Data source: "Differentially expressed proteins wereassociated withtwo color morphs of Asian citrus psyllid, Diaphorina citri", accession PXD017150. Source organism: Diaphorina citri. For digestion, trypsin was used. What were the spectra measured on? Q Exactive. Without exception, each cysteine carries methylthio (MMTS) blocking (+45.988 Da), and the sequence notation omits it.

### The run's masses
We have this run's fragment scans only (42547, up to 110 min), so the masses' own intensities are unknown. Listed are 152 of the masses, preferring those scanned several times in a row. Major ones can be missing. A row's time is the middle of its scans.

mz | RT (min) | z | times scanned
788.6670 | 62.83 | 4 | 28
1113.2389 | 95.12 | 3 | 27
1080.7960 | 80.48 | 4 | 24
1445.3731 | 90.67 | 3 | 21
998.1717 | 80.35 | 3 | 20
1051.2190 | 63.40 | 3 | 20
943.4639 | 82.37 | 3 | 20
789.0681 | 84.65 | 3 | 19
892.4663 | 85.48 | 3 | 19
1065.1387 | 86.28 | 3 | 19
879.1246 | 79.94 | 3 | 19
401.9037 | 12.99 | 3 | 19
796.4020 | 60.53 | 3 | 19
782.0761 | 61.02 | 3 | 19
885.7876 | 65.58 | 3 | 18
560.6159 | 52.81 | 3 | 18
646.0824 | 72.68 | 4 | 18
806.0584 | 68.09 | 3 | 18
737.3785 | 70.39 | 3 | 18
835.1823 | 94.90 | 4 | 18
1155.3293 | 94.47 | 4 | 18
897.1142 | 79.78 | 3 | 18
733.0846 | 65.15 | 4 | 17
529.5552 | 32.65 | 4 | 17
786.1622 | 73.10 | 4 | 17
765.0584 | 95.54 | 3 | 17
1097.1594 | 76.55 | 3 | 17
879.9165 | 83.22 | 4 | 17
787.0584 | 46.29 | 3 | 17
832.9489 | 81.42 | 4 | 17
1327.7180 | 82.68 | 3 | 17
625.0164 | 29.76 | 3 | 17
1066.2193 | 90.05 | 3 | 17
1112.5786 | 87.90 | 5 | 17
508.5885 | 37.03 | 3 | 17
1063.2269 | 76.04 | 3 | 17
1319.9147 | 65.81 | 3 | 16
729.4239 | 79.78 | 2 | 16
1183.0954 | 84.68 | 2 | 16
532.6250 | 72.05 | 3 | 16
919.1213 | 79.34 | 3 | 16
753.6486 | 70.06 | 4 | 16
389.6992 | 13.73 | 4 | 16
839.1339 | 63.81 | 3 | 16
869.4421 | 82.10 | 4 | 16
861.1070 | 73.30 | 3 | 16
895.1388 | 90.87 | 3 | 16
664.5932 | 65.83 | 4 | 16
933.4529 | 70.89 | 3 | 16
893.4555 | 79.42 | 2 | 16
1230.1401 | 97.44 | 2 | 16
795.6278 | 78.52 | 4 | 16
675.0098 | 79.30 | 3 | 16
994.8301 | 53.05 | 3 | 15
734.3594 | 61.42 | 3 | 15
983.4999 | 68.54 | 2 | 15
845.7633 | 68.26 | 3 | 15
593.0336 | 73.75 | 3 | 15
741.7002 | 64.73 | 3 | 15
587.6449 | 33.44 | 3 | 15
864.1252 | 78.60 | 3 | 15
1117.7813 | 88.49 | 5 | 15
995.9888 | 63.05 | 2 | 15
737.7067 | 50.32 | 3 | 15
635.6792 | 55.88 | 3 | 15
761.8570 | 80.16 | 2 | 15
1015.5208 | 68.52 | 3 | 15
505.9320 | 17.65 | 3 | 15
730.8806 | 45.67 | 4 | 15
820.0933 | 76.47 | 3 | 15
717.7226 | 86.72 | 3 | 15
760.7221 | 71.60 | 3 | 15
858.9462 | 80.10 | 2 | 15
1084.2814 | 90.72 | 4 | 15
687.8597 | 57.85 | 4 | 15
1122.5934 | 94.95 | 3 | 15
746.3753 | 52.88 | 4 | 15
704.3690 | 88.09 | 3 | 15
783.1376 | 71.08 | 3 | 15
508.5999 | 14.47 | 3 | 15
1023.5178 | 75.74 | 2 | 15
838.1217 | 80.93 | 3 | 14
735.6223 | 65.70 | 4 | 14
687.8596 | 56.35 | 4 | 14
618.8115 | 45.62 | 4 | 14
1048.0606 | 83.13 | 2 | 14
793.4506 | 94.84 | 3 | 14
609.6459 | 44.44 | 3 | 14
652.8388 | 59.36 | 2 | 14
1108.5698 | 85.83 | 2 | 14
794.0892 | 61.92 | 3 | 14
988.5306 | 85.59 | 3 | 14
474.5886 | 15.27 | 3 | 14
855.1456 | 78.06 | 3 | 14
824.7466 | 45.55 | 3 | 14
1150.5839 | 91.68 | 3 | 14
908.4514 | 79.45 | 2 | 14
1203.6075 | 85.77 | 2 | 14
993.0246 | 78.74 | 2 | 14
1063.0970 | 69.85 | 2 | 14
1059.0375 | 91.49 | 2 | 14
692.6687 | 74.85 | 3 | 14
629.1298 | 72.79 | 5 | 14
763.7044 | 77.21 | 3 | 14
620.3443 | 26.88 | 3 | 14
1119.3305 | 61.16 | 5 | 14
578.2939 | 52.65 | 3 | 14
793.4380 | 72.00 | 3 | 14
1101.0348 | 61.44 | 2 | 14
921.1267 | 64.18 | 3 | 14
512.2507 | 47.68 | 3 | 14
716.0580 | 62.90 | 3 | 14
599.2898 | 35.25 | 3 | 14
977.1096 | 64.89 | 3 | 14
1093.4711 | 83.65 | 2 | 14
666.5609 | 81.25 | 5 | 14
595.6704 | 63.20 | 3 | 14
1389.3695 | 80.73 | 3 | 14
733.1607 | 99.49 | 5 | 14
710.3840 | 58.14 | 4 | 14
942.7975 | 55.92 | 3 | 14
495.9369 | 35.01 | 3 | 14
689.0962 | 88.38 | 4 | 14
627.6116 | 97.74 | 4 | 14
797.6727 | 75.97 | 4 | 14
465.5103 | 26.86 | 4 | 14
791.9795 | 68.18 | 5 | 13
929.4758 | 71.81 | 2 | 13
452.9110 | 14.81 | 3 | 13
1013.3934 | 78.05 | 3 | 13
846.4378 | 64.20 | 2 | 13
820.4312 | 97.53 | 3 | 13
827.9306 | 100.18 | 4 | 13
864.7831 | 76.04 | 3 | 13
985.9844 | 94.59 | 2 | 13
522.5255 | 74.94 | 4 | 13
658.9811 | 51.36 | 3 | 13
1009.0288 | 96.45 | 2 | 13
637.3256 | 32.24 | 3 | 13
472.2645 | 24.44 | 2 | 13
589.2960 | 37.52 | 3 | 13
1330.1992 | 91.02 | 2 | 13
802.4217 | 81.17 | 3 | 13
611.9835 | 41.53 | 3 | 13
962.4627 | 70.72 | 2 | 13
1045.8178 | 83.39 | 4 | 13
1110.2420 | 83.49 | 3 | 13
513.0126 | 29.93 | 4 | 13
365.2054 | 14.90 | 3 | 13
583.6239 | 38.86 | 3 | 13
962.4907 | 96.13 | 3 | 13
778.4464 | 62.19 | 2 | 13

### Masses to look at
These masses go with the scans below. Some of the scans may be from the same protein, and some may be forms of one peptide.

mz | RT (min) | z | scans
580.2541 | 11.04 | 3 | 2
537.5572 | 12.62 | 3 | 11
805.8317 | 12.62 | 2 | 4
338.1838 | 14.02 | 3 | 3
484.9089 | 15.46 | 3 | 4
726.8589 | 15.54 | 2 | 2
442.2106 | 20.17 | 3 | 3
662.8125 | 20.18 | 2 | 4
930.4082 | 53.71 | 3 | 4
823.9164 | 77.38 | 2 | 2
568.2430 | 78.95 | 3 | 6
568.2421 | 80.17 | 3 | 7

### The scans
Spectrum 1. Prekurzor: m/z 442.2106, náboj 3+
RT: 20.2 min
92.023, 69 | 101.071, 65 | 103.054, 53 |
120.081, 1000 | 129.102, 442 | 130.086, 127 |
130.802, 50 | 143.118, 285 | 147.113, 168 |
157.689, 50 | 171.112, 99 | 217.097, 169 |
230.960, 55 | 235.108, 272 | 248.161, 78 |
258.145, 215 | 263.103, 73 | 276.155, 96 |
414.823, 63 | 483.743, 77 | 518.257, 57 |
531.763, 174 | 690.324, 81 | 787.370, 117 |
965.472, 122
Best match: FDPTYRPGDEK
ID confidence: fairly confident, 90%
Close rivals: none close
From: Uncharacterized protein LOC103515486 (LOC103515486, A0A1S3DC36)
Peaks accounted for: 147.113 is y1, 276.155 is y2, 965.472 is y8, 531.763 is y9^2, 263.103 is b2, 129.102 is y1-H2O, 130.086 is y1-NH3, 258.145 is y2-H2O, 235.108 is a2, 120.081 is imm. F

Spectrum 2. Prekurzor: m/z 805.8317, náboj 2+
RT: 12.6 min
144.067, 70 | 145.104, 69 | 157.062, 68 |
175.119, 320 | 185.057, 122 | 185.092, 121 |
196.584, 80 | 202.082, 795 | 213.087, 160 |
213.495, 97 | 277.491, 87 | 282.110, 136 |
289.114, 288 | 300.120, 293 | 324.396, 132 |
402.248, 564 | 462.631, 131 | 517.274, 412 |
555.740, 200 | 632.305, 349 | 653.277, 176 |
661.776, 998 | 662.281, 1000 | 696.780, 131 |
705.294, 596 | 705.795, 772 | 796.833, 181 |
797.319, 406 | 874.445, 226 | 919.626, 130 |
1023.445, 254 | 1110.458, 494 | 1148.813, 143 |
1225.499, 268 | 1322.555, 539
Best match: SNSPDSCNKDDQVR
ID confidence: confident, 99%
Close rivals: none close
From: Uncharacterized protein LOC103515486 (LOC103515486, A0A1S3DC36)
Peaks accounted for: 175.119 is y1, 402.248 is y3, 517.274 is y4, 632.305 is y5, 874.445 is y7, 1023.445 is y8, 1110.458 is y9, 555.740 is y9^2, 1225.499 is y10, 1322.555 is y11, 661.776 is y11^2, 705.294 is y12^2, 202.082 is b2, 289.114 is b3, 696.780 is y12-NH3^2, 185.057 is b2-NH3, 796.833 is precursor-H2O^2, 797.319 is precursor-NH3^2, 185.092 is int(SP), 213.087 is int(PD), 282.110 is int(SPD-H2O), 300.120 is int(SPD), 662.281 is y11^2+i, 705.795 is y12^2+i

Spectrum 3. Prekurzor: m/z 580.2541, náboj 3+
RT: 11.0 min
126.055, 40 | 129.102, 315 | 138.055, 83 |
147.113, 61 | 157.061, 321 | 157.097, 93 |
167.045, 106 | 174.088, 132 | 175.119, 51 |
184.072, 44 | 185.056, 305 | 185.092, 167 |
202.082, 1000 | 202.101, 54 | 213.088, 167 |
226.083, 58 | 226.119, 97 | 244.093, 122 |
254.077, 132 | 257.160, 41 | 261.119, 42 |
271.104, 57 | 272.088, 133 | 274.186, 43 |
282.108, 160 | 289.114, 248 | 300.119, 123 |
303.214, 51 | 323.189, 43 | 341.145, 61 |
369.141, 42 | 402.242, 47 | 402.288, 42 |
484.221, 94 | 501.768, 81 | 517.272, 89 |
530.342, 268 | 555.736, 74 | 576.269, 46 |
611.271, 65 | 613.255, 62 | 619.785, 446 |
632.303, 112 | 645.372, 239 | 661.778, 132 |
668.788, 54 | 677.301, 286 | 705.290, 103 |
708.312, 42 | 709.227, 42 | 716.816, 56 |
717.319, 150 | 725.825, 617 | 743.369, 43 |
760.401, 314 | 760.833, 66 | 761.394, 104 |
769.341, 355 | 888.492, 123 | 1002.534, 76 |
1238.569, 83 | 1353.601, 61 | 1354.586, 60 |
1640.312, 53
Compared with scan 2, the neutral mass is about 128.09 Da heavier. The peaks in common include scan 2's b2 and b3. Shifted by that mass: that scan's y1 to 303.214 (y2 here), y3 to 530.342 (y4 here), y4 to 645.372 (y5 here), y5 to 760.401 (y6 here), y7 to 1002.534 (y8 here).
Best match: SNSPDSCNKDDQVRK
ID confidence: confident, 99%
Close rivals: none close
From: Uncharacterized protein LOC103515486 (LOC103515486, A0A1S3DC36)
Peaks accounted for: 147.113 is y1, 303.214 is y2, 402.288 is y3, 530.342 is y4, 645.372 is y5, 323.189 is y5^2, 760.401 is y6, 888.492 is y7, 1002.534 is y8, 501.768 is y8^2, 576.269 is y9^2, 1238.569 is y10, 619.785 is y10^2, 1353.601 is y11, 677.301 is y11^2, 725.825 is y12^2, 484.221 is y12^3, 769.341 is y13^2, 202.082 is b2, 289.114 is b3, 129.102 is y1-H2O, 257.160 is y4-NH3^2, 743.369 is y6-NH3, 611.271 is y10-NH3^2, 668.788 is y11-NH3^2, 716.816 is y12-H2O^2, 717.319 is y12-NH3^2, 760.833 is y13-NH3^2, 184.072 is b2-H2O, 185.056 is b2-NH3, 271.104 is b3-H2O, 272.088 is b3-NH3, 369.141 is b4-NH3, 174.088 is a2, 261.119 is a3, 157.097 is int(SP-CO), 185.092 is int(SP), 213.088 is int(PD), 244.093 is int(DQ), 282.108 is int(SPD-H2O), 300.119 is int(SPD)

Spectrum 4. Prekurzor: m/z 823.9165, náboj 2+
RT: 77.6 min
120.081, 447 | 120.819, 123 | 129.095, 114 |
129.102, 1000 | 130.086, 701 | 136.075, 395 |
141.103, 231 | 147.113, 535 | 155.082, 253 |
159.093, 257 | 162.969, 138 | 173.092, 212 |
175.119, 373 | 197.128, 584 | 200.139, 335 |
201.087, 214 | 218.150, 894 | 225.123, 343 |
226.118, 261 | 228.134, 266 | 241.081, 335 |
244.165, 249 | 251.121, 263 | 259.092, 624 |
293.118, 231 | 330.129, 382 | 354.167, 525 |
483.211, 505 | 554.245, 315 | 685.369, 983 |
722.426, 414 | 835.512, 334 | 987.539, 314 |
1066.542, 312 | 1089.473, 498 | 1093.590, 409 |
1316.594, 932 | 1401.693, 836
Best match: unknown

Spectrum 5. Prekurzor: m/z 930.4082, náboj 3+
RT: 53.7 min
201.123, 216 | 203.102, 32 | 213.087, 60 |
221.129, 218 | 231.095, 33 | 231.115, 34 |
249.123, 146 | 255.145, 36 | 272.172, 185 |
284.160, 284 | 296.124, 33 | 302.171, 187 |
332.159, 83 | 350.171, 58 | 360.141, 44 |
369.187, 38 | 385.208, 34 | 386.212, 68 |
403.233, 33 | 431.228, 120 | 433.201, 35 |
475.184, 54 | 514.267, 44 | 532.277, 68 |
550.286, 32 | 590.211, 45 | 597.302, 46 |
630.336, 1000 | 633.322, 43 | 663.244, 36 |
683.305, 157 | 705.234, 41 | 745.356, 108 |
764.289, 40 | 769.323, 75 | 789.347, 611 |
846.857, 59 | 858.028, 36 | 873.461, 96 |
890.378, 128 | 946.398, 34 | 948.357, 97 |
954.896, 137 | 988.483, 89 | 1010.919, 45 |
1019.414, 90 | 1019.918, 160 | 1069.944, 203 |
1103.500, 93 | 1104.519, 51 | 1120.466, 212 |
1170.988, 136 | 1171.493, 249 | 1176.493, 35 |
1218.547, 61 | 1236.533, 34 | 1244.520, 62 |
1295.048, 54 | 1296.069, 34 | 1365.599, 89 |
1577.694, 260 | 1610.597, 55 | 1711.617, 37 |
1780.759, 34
Best match: SLTFTTTEESDPDFDDDKDPFNPR
ID confidence: confident, 99%
Close rivals: none close
From: Uncharacterized protein LOC103515486 (LOC103515486, A0A1S3DC36)
Peaks accounted for: 272.172 is y2, 386.212 is y3, 630.336 is y5, 745.356 is y6, 873.461 is y7, 988.483 is y8, 1103.500 is y9, 1218.547 is y10, 1365.599 is y11, 683.305 is y11^2, 1577.694 is y13, 789.347 is y13^2, 846.857 is y14^2, 890.378 is y15^2, 954.896 is y16^2, 1019.414 is y17^2, 1069.944 is y18^2, 1120.466 is y19^2, 1170.988 is y20^2, 1244.520 is y21^2, 1295.048 is y22^2, 201.123 is b2, 302.171 is b3, 550.286 is b5, 255.145 is y2-NH3, 369.187 is y3-NH3, 284.160 is b3-H2O, 431.228 is b4-H2O, 532.277 is b5-H2O, 633.322 is b6-H2O, 203.102 is int(TT), 213.087 is int(DP), 221.129 is int(TF-CO), 231.095 is int(TE), 231.115 is int(TF-H2O), 249.123 is int(TF), 332.159 is int(TFT-H2O), 350.171 is int(TFT), 360.141 is int(TEE), 475.184 is int(DPDF), 590.211 is int(PDFDD), 705.234 is int(PDFDDD), 1019.918 is y17^2+i, 1171.493 is y20^2+i

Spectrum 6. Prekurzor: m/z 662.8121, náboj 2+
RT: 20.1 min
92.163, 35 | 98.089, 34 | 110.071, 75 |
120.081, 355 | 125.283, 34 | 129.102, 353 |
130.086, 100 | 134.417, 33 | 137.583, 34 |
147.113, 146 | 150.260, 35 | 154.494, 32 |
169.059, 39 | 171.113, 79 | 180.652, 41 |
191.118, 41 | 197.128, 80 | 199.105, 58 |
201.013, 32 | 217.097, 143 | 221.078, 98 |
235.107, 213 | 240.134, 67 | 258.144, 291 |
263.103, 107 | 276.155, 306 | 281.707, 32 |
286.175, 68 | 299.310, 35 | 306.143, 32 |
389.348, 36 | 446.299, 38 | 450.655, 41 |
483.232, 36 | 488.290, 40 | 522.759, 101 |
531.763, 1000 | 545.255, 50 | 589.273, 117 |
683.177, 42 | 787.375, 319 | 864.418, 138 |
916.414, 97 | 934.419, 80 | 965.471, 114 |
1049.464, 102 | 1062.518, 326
The same neutral mass as scan 1, at another charge and at about the same time. The peaks in common include that scan's b2, y1, y2, y8 and y9^2.
Best match: FDPTYRPGDEK
ID confidence: confident, 99%
Close rivals: none close
From: Uncharacterized protein LOC103515486 (LOC103515486, A0A1S3DC36)
Peaks accounted for: 147.113 is y1, 276.155 is y2, 545.255 is y5, 864.418 is y7, 965.471 is y8, 483.232 is y8^2, 1062.518 is y9, 531.763 is y9^2, 589.273 is y10^2, 263.103 is b2, 1049.464 is b9, 129.102 is y1-H2O, 130.086 is y1-NH3, 258.144 is y2-H2O, 522.759 is y9-H2O^2, 235.107 is a2, 171.113 is int(PT-CO), 199.105 is int(PT), 120.081 is imm. F

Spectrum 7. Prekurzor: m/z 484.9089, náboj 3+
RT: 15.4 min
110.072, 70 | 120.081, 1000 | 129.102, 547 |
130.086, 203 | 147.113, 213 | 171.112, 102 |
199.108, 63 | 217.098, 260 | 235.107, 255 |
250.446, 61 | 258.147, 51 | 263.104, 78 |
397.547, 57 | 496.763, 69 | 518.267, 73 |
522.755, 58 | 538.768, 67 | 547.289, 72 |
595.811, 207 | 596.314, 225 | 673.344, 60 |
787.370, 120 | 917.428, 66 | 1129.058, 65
Against scan 1, the neutral mass is about 128.09 Da heavier. Recurring here: that scan's b2 and y1. Shifted by that mass, divided by the ion's charge: that scan's y9^2 to 595.811 (y10^2 here).
Best match: FDPTYRPGDEKK
ID confidence: fairly confident, 90%
Close rivals: none close
From: Uncharacterized protein LOC103515486 (LOC103515486, A0A1S3DC36)
Peaks accounted for: 147.113 is y1, 673.344 is y6, 496.763 is y8^2, 547.289 is y9^2, 595.811 is y10^2, 397.547 is y10^3, 263.104 is b2, 129.102 is y1-H2O, 130.086 is y1-NH3, 538.768 is y9-NH3^2, 917.428 is b8-NH3, 235.107 is a2, 171.112 is int(PT-CO), 199.108 is int(PT), 258.147 is int(EK), 120.081 is imm. F, 596.314 is y10^2+i

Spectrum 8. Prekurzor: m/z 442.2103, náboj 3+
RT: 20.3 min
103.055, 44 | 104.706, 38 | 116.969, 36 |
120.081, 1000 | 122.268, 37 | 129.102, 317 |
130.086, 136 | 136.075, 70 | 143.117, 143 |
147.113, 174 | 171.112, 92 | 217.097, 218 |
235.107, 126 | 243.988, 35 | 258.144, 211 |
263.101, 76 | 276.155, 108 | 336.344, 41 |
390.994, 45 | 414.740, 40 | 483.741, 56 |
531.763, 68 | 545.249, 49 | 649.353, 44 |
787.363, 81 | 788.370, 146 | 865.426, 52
The same neutral mass as scan 6, in a different charge state and at about the same time. Shared peaks include scan 6's b2, y1, y2, y5 and y9^2.
Best match: FDPTYRPGDEK
ID confidence: fairly confident, 90%
Close rivals: none close
From: Uncharacterized protein LOC103515486 (LOC103515486, A0A1S3DC36)
Peaks accounted for: 147.113 is y1, 276.155 is y2, 545.249 is y5, 531.763 is y9^2, 263.101 is b2, 129.102 is y1-H2O, 130.086 is y1-NH3, 258.144 is y2-H2O, 235.107 is a2, 120.081 is imm. F, 136.075 is imm. Y

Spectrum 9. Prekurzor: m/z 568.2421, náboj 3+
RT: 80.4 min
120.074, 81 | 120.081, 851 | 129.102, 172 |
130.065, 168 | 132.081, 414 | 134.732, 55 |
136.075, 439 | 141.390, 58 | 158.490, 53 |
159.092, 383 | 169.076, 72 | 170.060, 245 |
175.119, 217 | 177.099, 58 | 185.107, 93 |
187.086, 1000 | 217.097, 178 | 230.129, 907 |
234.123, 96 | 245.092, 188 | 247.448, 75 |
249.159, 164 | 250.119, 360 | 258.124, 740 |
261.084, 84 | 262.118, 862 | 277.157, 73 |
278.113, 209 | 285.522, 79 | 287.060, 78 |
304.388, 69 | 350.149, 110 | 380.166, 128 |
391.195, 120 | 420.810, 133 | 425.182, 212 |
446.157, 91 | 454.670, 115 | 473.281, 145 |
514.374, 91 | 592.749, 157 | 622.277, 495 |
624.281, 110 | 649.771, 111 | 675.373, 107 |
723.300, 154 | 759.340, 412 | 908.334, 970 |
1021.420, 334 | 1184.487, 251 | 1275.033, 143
Best match: AWFNYLCHCQGIR
ID confidence: confident, 98%
Close rivals: none close
From: Uncharacterized protein LOC103515486 (LOC103515486, A0A1S3DC36)
Peaks accounted for: 175.119 is y1, 473.281 is y4, 622.277 is y5, 759.340 is y6, 380.166 is y6^2, 908.334 is y7, 454.670 is y7^2, 1021.420 is y8, 1184.487 is y9, 592.749 is y9^2, 649.771 is y10^2, 723.300 is y11^2, 258.124 is b2, 446.157 is y7-NH3^2, 230.129 is a2, 234.123 is int(FN-CO), 250.119 is int(NY-CO), 262.118 is int(FN), 278.113 is int(NY), 287.060 is int(CH), 391.195 is int(NYL), 425.182 is int(FNY), 120.081 is imm. F, 136.075 is imm. Y, 159.092 is imm. W

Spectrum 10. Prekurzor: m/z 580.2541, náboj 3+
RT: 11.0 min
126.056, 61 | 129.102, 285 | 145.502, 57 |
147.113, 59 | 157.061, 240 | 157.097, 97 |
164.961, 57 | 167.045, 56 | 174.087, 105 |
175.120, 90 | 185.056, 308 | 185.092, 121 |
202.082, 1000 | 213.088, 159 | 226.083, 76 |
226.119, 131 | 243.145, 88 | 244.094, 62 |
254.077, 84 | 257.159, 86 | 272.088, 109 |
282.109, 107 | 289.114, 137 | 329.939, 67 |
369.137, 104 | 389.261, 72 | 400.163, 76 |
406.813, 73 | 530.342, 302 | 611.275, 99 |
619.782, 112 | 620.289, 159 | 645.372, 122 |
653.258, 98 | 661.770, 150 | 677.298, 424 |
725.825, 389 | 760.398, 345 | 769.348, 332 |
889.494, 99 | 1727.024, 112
Same precursor as scan 3 and at about the same time. Shared peaks include scan 3's y1, y4, y5, y6, y10^2, y11^2, y12^2 and y13^2.
Best match: SNSPDSCNKDDQVRK
ID confidence: confident, 99%
Close rivals: none close
From: Uncharacterized protein LOC103515486 (LOC103515486, A0A1S3DC36)
Peaks accounted for: 147.113 is y1, 530.342 is y4, 645.372 is y5, 760.398 is y6, 619.782 is y10^2, 677.298 is y11^2, 725.825 is y12^2, 769.348 is y13^2, 202.082 is b2, 289.114 is b3, 129.102 is y1-H2O, 257.159 is y4-NH3^2, 611.275 is y10-NH3^2, 185.056 is b2-NH3, 272.088 is b3-NH3, 369.137 is b4-NH3, 174.087 is a2, 157.097 is int(SP-CO), 185.092 is int(SP), 213.088 is int(PD), 243.145 is int(NK), 244.094 is int(DQ), 620.289 is y10^2+i

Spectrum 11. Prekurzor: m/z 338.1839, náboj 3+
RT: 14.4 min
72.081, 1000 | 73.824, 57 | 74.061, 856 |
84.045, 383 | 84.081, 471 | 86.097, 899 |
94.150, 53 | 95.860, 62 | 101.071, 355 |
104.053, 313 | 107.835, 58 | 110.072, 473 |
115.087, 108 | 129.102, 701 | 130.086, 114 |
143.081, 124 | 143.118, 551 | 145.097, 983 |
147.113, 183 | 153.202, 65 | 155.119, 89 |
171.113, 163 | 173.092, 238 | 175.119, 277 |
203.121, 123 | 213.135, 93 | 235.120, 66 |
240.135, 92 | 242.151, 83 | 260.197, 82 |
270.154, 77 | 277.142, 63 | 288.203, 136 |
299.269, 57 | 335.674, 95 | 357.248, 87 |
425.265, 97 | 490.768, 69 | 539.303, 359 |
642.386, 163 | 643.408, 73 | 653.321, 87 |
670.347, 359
Best match: TAAVMNHLR
ID confidence: confident, 99%
Close rivals: none close
From: Uncharacterized protein LOC103515486 (LOC103515486, A0A1S3DC36)
Peaks accounted for: 175.119 is y1, 288.203 is y2, 425.265 is y3, 213.135 is y3^2, 539.303 is y4, 270.154 is y4^2, 670.347 is y5, 335.674 is y5^2, 173.092 is b2, 653.321 is y5-NH3, 74.061 is a1, 145.097 is a2, 115.087 is int(AA-CO), 143.081 is int(AA), 143.118 is int(AV-CO), 171.113 is int(AV), 242.151 is int(AAV), 72.081 is imm. V, 86.097 is imm. L/I, 104.053 is imm. M, 110.072 is imm. H

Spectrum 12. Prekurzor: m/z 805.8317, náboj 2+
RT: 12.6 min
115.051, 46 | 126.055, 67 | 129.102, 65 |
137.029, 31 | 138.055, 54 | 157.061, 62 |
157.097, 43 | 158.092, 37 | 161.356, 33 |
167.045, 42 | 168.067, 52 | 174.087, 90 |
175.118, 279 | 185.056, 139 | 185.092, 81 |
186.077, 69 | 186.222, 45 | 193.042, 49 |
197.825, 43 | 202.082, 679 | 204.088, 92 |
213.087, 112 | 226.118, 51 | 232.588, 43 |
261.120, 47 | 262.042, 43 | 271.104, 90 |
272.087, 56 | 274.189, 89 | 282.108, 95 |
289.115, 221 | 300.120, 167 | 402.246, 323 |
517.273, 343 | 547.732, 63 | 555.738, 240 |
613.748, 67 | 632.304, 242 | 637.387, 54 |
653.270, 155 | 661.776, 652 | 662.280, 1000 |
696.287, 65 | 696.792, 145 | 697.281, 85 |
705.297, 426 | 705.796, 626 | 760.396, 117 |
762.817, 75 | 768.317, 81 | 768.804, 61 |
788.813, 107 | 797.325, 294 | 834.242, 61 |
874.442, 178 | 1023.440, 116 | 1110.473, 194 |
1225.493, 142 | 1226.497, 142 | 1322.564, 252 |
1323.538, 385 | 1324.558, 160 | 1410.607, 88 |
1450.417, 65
The same precursor as scan 2 and at about the same time. Shared peaks include that scan's y7, y8, y9, y9^2, y10, y11, y11^2 and y12^2.
Best match: SNSPDSCNKDDQVR
ID confidence: confident, 99%
Close rivals: none close
From: Uncharacterized protein LOC103515486 (LOC103515486, A0A1S3DC36)
Peaks accounted for: 175.118 is y1, 274.189 is y2, 402.246 is y3, 517.273 is y4, 632.304 is y5, 760.396 is y6, 874.442 is y7, 1023.440 is y8, 1110.473 is y9, 555.738 is y9^2, 1225.493 is y10, 1322.564 is y11, 661.776 is y11^2, 705.297 is y12^2, 202.082 is b2, 289.115 is b3, 158.092 is y1-NH3, 653.270 is y11-NH3^2, 696.287 is y12-H2O^2, 696.792 is y12-NH3^2, 185.056 is b2-NH3, 271.104 is b3-H2O, 272.087 is b3-NH3, 834.242 is b8-NH3, 174.087 is a2, 261.120 is a3, 797.325 is precursor-NH3^2, 157.097 is int(SP-CO), 185.092 is int(SP), 213.087 is int(PD), 282.108 is int(SPD-H2O), 300.120 is int(SPD), 662.280 is y11^2+i, 705.796 is y12^2+i, 1226.497 is y10+i

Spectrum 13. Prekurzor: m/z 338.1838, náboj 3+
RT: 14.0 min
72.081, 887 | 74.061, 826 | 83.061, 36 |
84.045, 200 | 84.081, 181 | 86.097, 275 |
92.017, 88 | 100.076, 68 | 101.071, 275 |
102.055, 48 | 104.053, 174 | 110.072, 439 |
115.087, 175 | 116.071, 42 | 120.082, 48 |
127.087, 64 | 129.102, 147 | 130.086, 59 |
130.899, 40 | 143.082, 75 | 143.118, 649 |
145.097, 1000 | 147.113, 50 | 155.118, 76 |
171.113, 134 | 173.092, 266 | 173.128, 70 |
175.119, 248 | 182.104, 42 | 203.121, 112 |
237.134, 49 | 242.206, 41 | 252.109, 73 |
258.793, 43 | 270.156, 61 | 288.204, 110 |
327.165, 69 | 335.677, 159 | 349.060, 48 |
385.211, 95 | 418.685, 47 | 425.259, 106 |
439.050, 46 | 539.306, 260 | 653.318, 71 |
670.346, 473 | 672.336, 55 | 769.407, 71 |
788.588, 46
The same precursor as scan 11 and at about the same time. Recurring here: scan 11's b2, y1, y2, y3, y4, y4^2, y5 and y5^2.
Best match: TAAVMNHLR
ID confidence: confident, 99%
Close rivals: none close
From: Uncharacterized protein LOC103515486 (LOC103515486, A0A1S3DC36)
Peaks accounted for: 175.119 is y1, 288.204 is y2, 425.259 is y3, 539.306 is y4, 270.156 is y4^2, 670.346 is y5, 335.677 is y5^2, 769.407 is y6, 385.211 is y6^2, 173.092 is b2, 653.318 is y5-NH3, 327.165 is y5-NH3^2, 74.061 is a1, 145.097 is a2, 115.087 is int(AA-CO), 143.082 is int(AA), 143.118 is int(AV-CO), 171.113 is int(AV), 252.109 is int(NH), 72.081 is imm. V, 86.097 is imm. L/I, 104.053 is imm. M, 110.072 is imm. H

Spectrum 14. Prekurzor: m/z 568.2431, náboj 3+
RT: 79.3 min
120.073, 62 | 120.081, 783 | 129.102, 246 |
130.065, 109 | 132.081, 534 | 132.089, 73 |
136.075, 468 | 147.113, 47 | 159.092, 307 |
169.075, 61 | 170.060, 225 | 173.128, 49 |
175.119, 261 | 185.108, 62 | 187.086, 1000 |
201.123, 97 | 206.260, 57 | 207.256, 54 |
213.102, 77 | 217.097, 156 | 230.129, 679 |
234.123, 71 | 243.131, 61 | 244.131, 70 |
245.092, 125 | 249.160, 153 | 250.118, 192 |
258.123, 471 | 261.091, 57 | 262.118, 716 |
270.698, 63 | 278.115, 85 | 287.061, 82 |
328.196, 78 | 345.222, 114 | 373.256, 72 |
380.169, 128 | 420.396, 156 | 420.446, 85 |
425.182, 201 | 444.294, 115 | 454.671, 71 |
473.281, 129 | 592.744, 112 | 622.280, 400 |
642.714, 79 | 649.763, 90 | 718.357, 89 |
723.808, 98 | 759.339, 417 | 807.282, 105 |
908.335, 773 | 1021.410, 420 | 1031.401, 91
The same precursor as scan 9. Shared peaks include that scan's y5, y6, y6^2, y7, y7^2, y8, y9^2 and y10^2.
Best match: AWFNYLCHCQGIR
ID confidence: confident, 99%
Close rivals: none close
From: Uncharacterized protein LOC103515486 (LOC103515486, A0A1S3DC36)
Peaks accounted for: 175.119 is y1, 345.222 is y3, 473.281 is y4, 622.280 is y5, 759.339 is y6, 380.169 is y6^2, 908.335 is y7, 454.671 is y7^2, 1021.410 is y8, 592.744 is y9^2, 649.763 is y10^2, 258.123 is b2, 328.196 is y3-NH3, 230.129 is a2, 234.123 is int(FN-CO), 250.118 is int(NY-CO), 262.118 is int(FN), 278.115 is int(NY), 287.061 is int(CH), 425.182 is int(FNY), 120.081 is imm. F, 136.075 is imm. Y, 159.092 is imm. W

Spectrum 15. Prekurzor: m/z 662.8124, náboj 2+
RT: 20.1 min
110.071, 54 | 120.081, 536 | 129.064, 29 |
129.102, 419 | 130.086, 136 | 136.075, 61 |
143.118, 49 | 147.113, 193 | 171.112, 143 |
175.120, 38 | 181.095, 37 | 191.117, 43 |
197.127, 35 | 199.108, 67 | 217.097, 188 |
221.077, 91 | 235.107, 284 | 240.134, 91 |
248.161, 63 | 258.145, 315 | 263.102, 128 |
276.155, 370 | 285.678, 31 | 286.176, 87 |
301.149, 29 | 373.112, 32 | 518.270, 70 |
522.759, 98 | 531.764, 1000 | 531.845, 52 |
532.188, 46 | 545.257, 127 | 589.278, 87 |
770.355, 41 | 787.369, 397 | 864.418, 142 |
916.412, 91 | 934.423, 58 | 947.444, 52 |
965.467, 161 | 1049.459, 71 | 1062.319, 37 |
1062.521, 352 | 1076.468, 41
Same neutral mass as scan 1, at another charge and at about the same time. Shared peaks include that scan's b2, y1, y2, y8 and y9^2.
Best match: FDPTYRPGDEK
ID confidence: confident, 99%
Close rivals: none close
From: Uncharacterized protein LOC103515486 (LOC103515486, A0A1S3DC36)
Peaks accounted for: 147.113 is y1, 276.155 is y2, 545.257 is y5, 864.418 is y7, 965.467 is y8, 1062.521 is y9, 531.764 is y9^2, 589.278 is y10^2, 263.102 is b2, 1049.459 is b9, 129.102 is y1-H2O, 130.086 is y1-NH3, 258.145 is y2-H2O, 947.444 is y8-H2O, 522.759 is y9-H2O^2, 235.107 is a2, 171.112 is int(PT-CO), 181.095 is int(PT-H2O), 199.108 is int(PT), 518.270 is int(PTYR), 120.081 is imm. F, 136.075 is imm. Y

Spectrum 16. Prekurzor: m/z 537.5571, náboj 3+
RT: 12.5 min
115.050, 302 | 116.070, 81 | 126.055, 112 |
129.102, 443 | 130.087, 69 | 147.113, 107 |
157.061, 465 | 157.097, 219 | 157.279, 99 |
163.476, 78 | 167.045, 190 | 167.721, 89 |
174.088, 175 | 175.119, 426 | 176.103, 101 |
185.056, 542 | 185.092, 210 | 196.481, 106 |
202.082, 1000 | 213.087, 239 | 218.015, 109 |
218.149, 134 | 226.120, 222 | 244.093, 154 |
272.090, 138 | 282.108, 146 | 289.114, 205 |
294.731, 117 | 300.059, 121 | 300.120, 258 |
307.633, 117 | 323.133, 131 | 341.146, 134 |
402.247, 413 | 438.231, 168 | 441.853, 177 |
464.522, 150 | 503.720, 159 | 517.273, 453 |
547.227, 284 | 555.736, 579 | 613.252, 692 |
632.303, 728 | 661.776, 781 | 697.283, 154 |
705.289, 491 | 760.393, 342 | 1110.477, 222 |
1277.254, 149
Same neutral mass as scan 2, in a different charge state and at about the same time. Recurring here: scan 2's y1, y3, y4, y5, y9, y9^2, y11^2 and y12^2.
Best match: SNSPDSCNKDDQVR
ID confidence: confident, 99%
Close rivals: none close
From: Uncharacterized protein LOC103515486 (LOC103515486, A0A1S3DC36)
Peaks accounted for: 175.119 is y1, 402.247 is y3, 517.273 is y4, 632.303 is y5, 760.393 is y6, 1110.477 is y9, 555.736 is y9^2, 613.252 is y10^2, 661.776 is y11^2, 705.289 is y12^2, 202.082 is b2, 289.114 is b3, 547.227 is y9-NH3^2, 185.056 is b2-NH3, 272.090 is b3-NH3, 174.088 is a2, 157.097 is int(SP-CO), 185.092 is int(SP), 213.087 is int(PD), 244.093 is int(DQ), 282.108 is int(SPD-H2O), 300.120 is int(SPD)

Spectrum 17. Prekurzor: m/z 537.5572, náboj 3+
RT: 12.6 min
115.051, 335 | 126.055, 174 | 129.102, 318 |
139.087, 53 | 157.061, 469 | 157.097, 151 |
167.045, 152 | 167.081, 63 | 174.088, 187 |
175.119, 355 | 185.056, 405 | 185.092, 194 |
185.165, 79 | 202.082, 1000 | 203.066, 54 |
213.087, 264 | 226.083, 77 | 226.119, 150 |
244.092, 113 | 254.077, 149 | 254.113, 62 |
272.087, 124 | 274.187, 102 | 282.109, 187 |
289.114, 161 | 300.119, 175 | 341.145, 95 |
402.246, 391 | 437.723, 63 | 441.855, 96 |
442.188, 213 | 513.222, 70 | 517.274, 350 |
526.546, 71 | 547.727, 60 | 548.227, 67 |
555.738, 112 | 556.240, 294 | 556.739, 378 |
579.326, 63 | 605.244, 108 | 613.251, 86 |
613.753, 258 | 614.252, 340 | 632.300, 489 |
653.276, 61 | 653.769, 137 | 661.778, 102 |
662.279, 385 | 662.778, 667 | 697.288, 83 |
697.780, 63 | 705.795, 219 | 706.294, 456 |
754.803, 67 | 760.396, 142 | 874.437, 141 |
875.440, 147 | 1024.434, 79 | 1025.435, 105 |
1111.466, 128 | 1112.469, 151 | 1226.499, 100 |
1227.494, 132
The same precursor as scan 16 and at about the same time. Shared peaks include that scan's y1, y3, y4, y5, y6, y9^2, y10^2 and y11^2.
Best match: SNSPDSCNKDDQVR
ID confidence: confident, 99%
Close rivals: none close
From: Uncharacterized protein LOC103515486 (LOC103515486, A0A1S3DC36)
Peaks accounted for: 175.119 is y1, 274.187 is y2, 402.246 is y3, 517.274 is y4, 632.300 is y5, 760.396 is y6, 874.437 is y7, 437.723 is y7^2, 555.738 is y9^2, 613.251 is y10^2, 661.778 is y11^2, 202.082 is b2, 289.114 is b3, 185.056 is b2-NH3, 272.087 is b3-NH3, 174.088 is a2, 282.109 is int(SPD-H2O), 300.119 is int(SPD), 875.440 is y7+i

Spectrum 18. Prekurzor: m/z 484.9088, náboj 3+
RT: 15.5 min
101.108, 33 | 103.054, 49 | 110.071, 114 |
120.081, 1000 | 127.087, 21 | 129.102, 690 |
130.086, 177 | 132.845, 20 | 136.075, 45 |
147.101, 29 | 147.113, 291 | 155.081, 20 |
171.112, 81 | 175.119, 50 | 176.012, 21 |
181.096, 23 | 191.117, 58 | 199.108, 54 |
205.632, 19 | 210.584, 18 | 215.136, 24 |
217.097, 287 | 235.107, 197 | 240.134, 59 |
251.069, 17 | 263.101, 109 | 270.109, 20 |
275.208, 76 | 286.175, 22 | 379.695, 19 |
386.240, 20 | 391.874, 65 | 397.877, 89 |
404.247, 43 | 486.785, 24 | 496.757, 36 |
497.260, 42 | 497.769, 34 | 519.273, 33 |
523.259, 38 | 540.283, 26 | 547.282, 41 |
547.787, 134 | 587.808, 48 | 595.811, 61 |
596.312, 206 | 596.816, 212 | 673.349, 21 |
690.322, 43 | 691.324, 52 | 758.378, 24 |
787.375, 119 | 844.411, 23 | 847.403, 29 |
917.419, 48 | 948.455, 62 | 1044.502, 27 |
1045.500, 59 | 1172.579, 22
The same precursor as scan 7 and at about the same time. Shared peaks include scan 7's b2, y1, y6, y8^2, y9^2 and y10^2.
Best match: FDPTYRPGDEKK
ID confidence: confident, 99%
Close rivals: none close
From: Uncharacterized protein LOC103515486 (LOC103515486, A0A1S3DC36)
Peaks accounted for: 147.113 is y1, 275.208 is y2, 404.247 is y3, 519.273 is y4, 673.349 is y6, 496.757 is y8^2, 547.282 is y9^2, 595.811 is y10^2, 263.101 is b2, 129.102 is y1-H2O, 130.086 is y1-NH3, 386.240 is y3-H2O, 917.419 is b8-NH3, 235.107 is a2, 127.087 is int(PG-CO), 155.081 is int(PG), 171.112 is int(PT-CO), 181.096 is int(PT-H2O), 199.108 is int(PT), 270.109 is int(PGD), 101.108 is imm. K, 120.081 is imm. F, 136.075 is imm. Y, 497.260 is y8^2+i

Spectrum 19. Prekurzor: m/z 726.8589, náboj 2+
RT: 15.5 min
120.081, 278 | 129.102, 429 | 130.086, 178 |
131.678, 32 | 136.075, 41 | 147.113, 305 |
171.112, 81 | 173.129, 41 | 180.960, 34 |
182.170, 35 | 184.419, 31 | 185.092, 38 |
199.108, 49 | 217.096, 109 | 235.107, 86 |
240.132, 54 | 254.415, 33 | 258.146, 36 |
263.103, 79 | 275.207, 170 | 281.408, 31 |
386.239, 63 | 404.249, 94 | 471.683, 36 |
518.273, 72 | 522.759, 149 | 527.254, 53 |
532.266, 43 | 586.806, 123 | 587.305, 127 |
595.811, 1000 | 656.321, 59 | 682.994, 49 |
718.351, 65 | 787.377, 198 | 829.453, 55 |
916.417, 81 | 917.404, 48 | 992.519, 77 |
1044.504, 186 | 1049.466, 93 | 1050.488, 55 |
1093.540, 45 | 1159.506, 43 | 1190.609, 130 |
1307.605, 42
The same neutral mass as scan 18, at another charge and at about the same time. Shared peaks include scan 18's b2, y1, y2, y3 and y10^2.
Best match: FDPTYRPGDEKK
ID confidence: confident, 99%
Close rivals: none close
From: Uncharacterized protein LOC103515486 (LOC103515486, A0A1S3DC36)
Peaks accounted for: 147.113 is y1, 275.207 is y2, 404.249 is y3, 829.453 is y7, 992.519 is y8, 1190.609 is y10, 595.811 is y10^2, 263.103 is b2, 1049.466 is b9, 129.102 is y1-H2O, 130.086 is y1-NH3, 386.239 is y3-H2O, 656.321 is y6-NH3, 586.806 is y10-H2O^2, 587.305 is y10-NH3^2, 917.404 is b8-NH3, 235.107 is a2, 718.351 is precursor-NH3^2, 171.112 is int(PT-CO), 199.108 is int(PT), 240.132 is int(EK-H2O), 258.146 is int(EK), 518.273 is int(PTYR), 120.081 is imm. F, 136.075 is imm. Y

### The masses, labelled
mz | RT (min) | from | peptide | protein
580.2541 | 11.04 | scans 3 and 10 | SNSPDSCNKDDQVRK | Uncharacterized protein LOC103515486 (A0A1S3DC36)
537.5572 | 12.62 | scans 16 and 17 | SNSPDSCNKDDQVR | Uncharacterized protein LOC103515486 (A0A1S3DC36)
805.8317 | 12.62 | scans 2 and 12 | SNSPDSCNKDDQVR | Uncharacterized protein LOC103515486 (A0A1S3DC36)
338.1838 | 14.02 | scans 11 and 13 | TAAVMNHLR | Uncharacterized protein LOC103515486 (A0A1S3DC36)
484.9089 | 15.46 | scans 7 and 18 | FDPTYRPGDEKK | Uncharacterized protein LOC103515486 (A0A1S3DC36)
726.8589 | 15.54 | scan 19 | FDPTYRPGDEKK | Uncharacterized protein LOC103515486 (A0A1S3DC36)
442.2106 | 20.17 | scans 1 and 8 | FDPTYRPGDEK | Uncharacterized protein LOC103515486 (A0A1S3DC36)
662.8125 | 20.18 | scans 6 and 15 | FDPTYRPGDEK | Uncharacterized protein LOC103515486 (A0A1S3DC36)
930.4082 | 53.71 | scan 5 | SLTFTTTEESDPDFDDDKDPFNPR | Uncharacterized protein LOC103515486 (A0A1S3DC36)
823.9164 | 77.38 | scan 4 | unassigned | -
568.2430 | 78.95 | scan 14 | AWFNYLCHCQGIR | Uncharacterized protein LOC103515486 (A0A1S3DC36)
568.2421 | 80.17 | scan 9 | AWFNYLCHCQGIR | Uncharacterized protein LOC103515486 (A0A1S3DC36)

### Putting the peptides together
- Scans 1, 2, 3, 5, 6, 7, 8, 9, 10, 11, 12, 13, 14, 15, 16, 17, 18 and 19: 7 peptides of Uncharacterized protein LOC103515486 (LOC103515486, A0A1S3DC36). These scans cover residues 43-66, 76-87, 94-108, 123-131 and 141-153 of its 172 residues.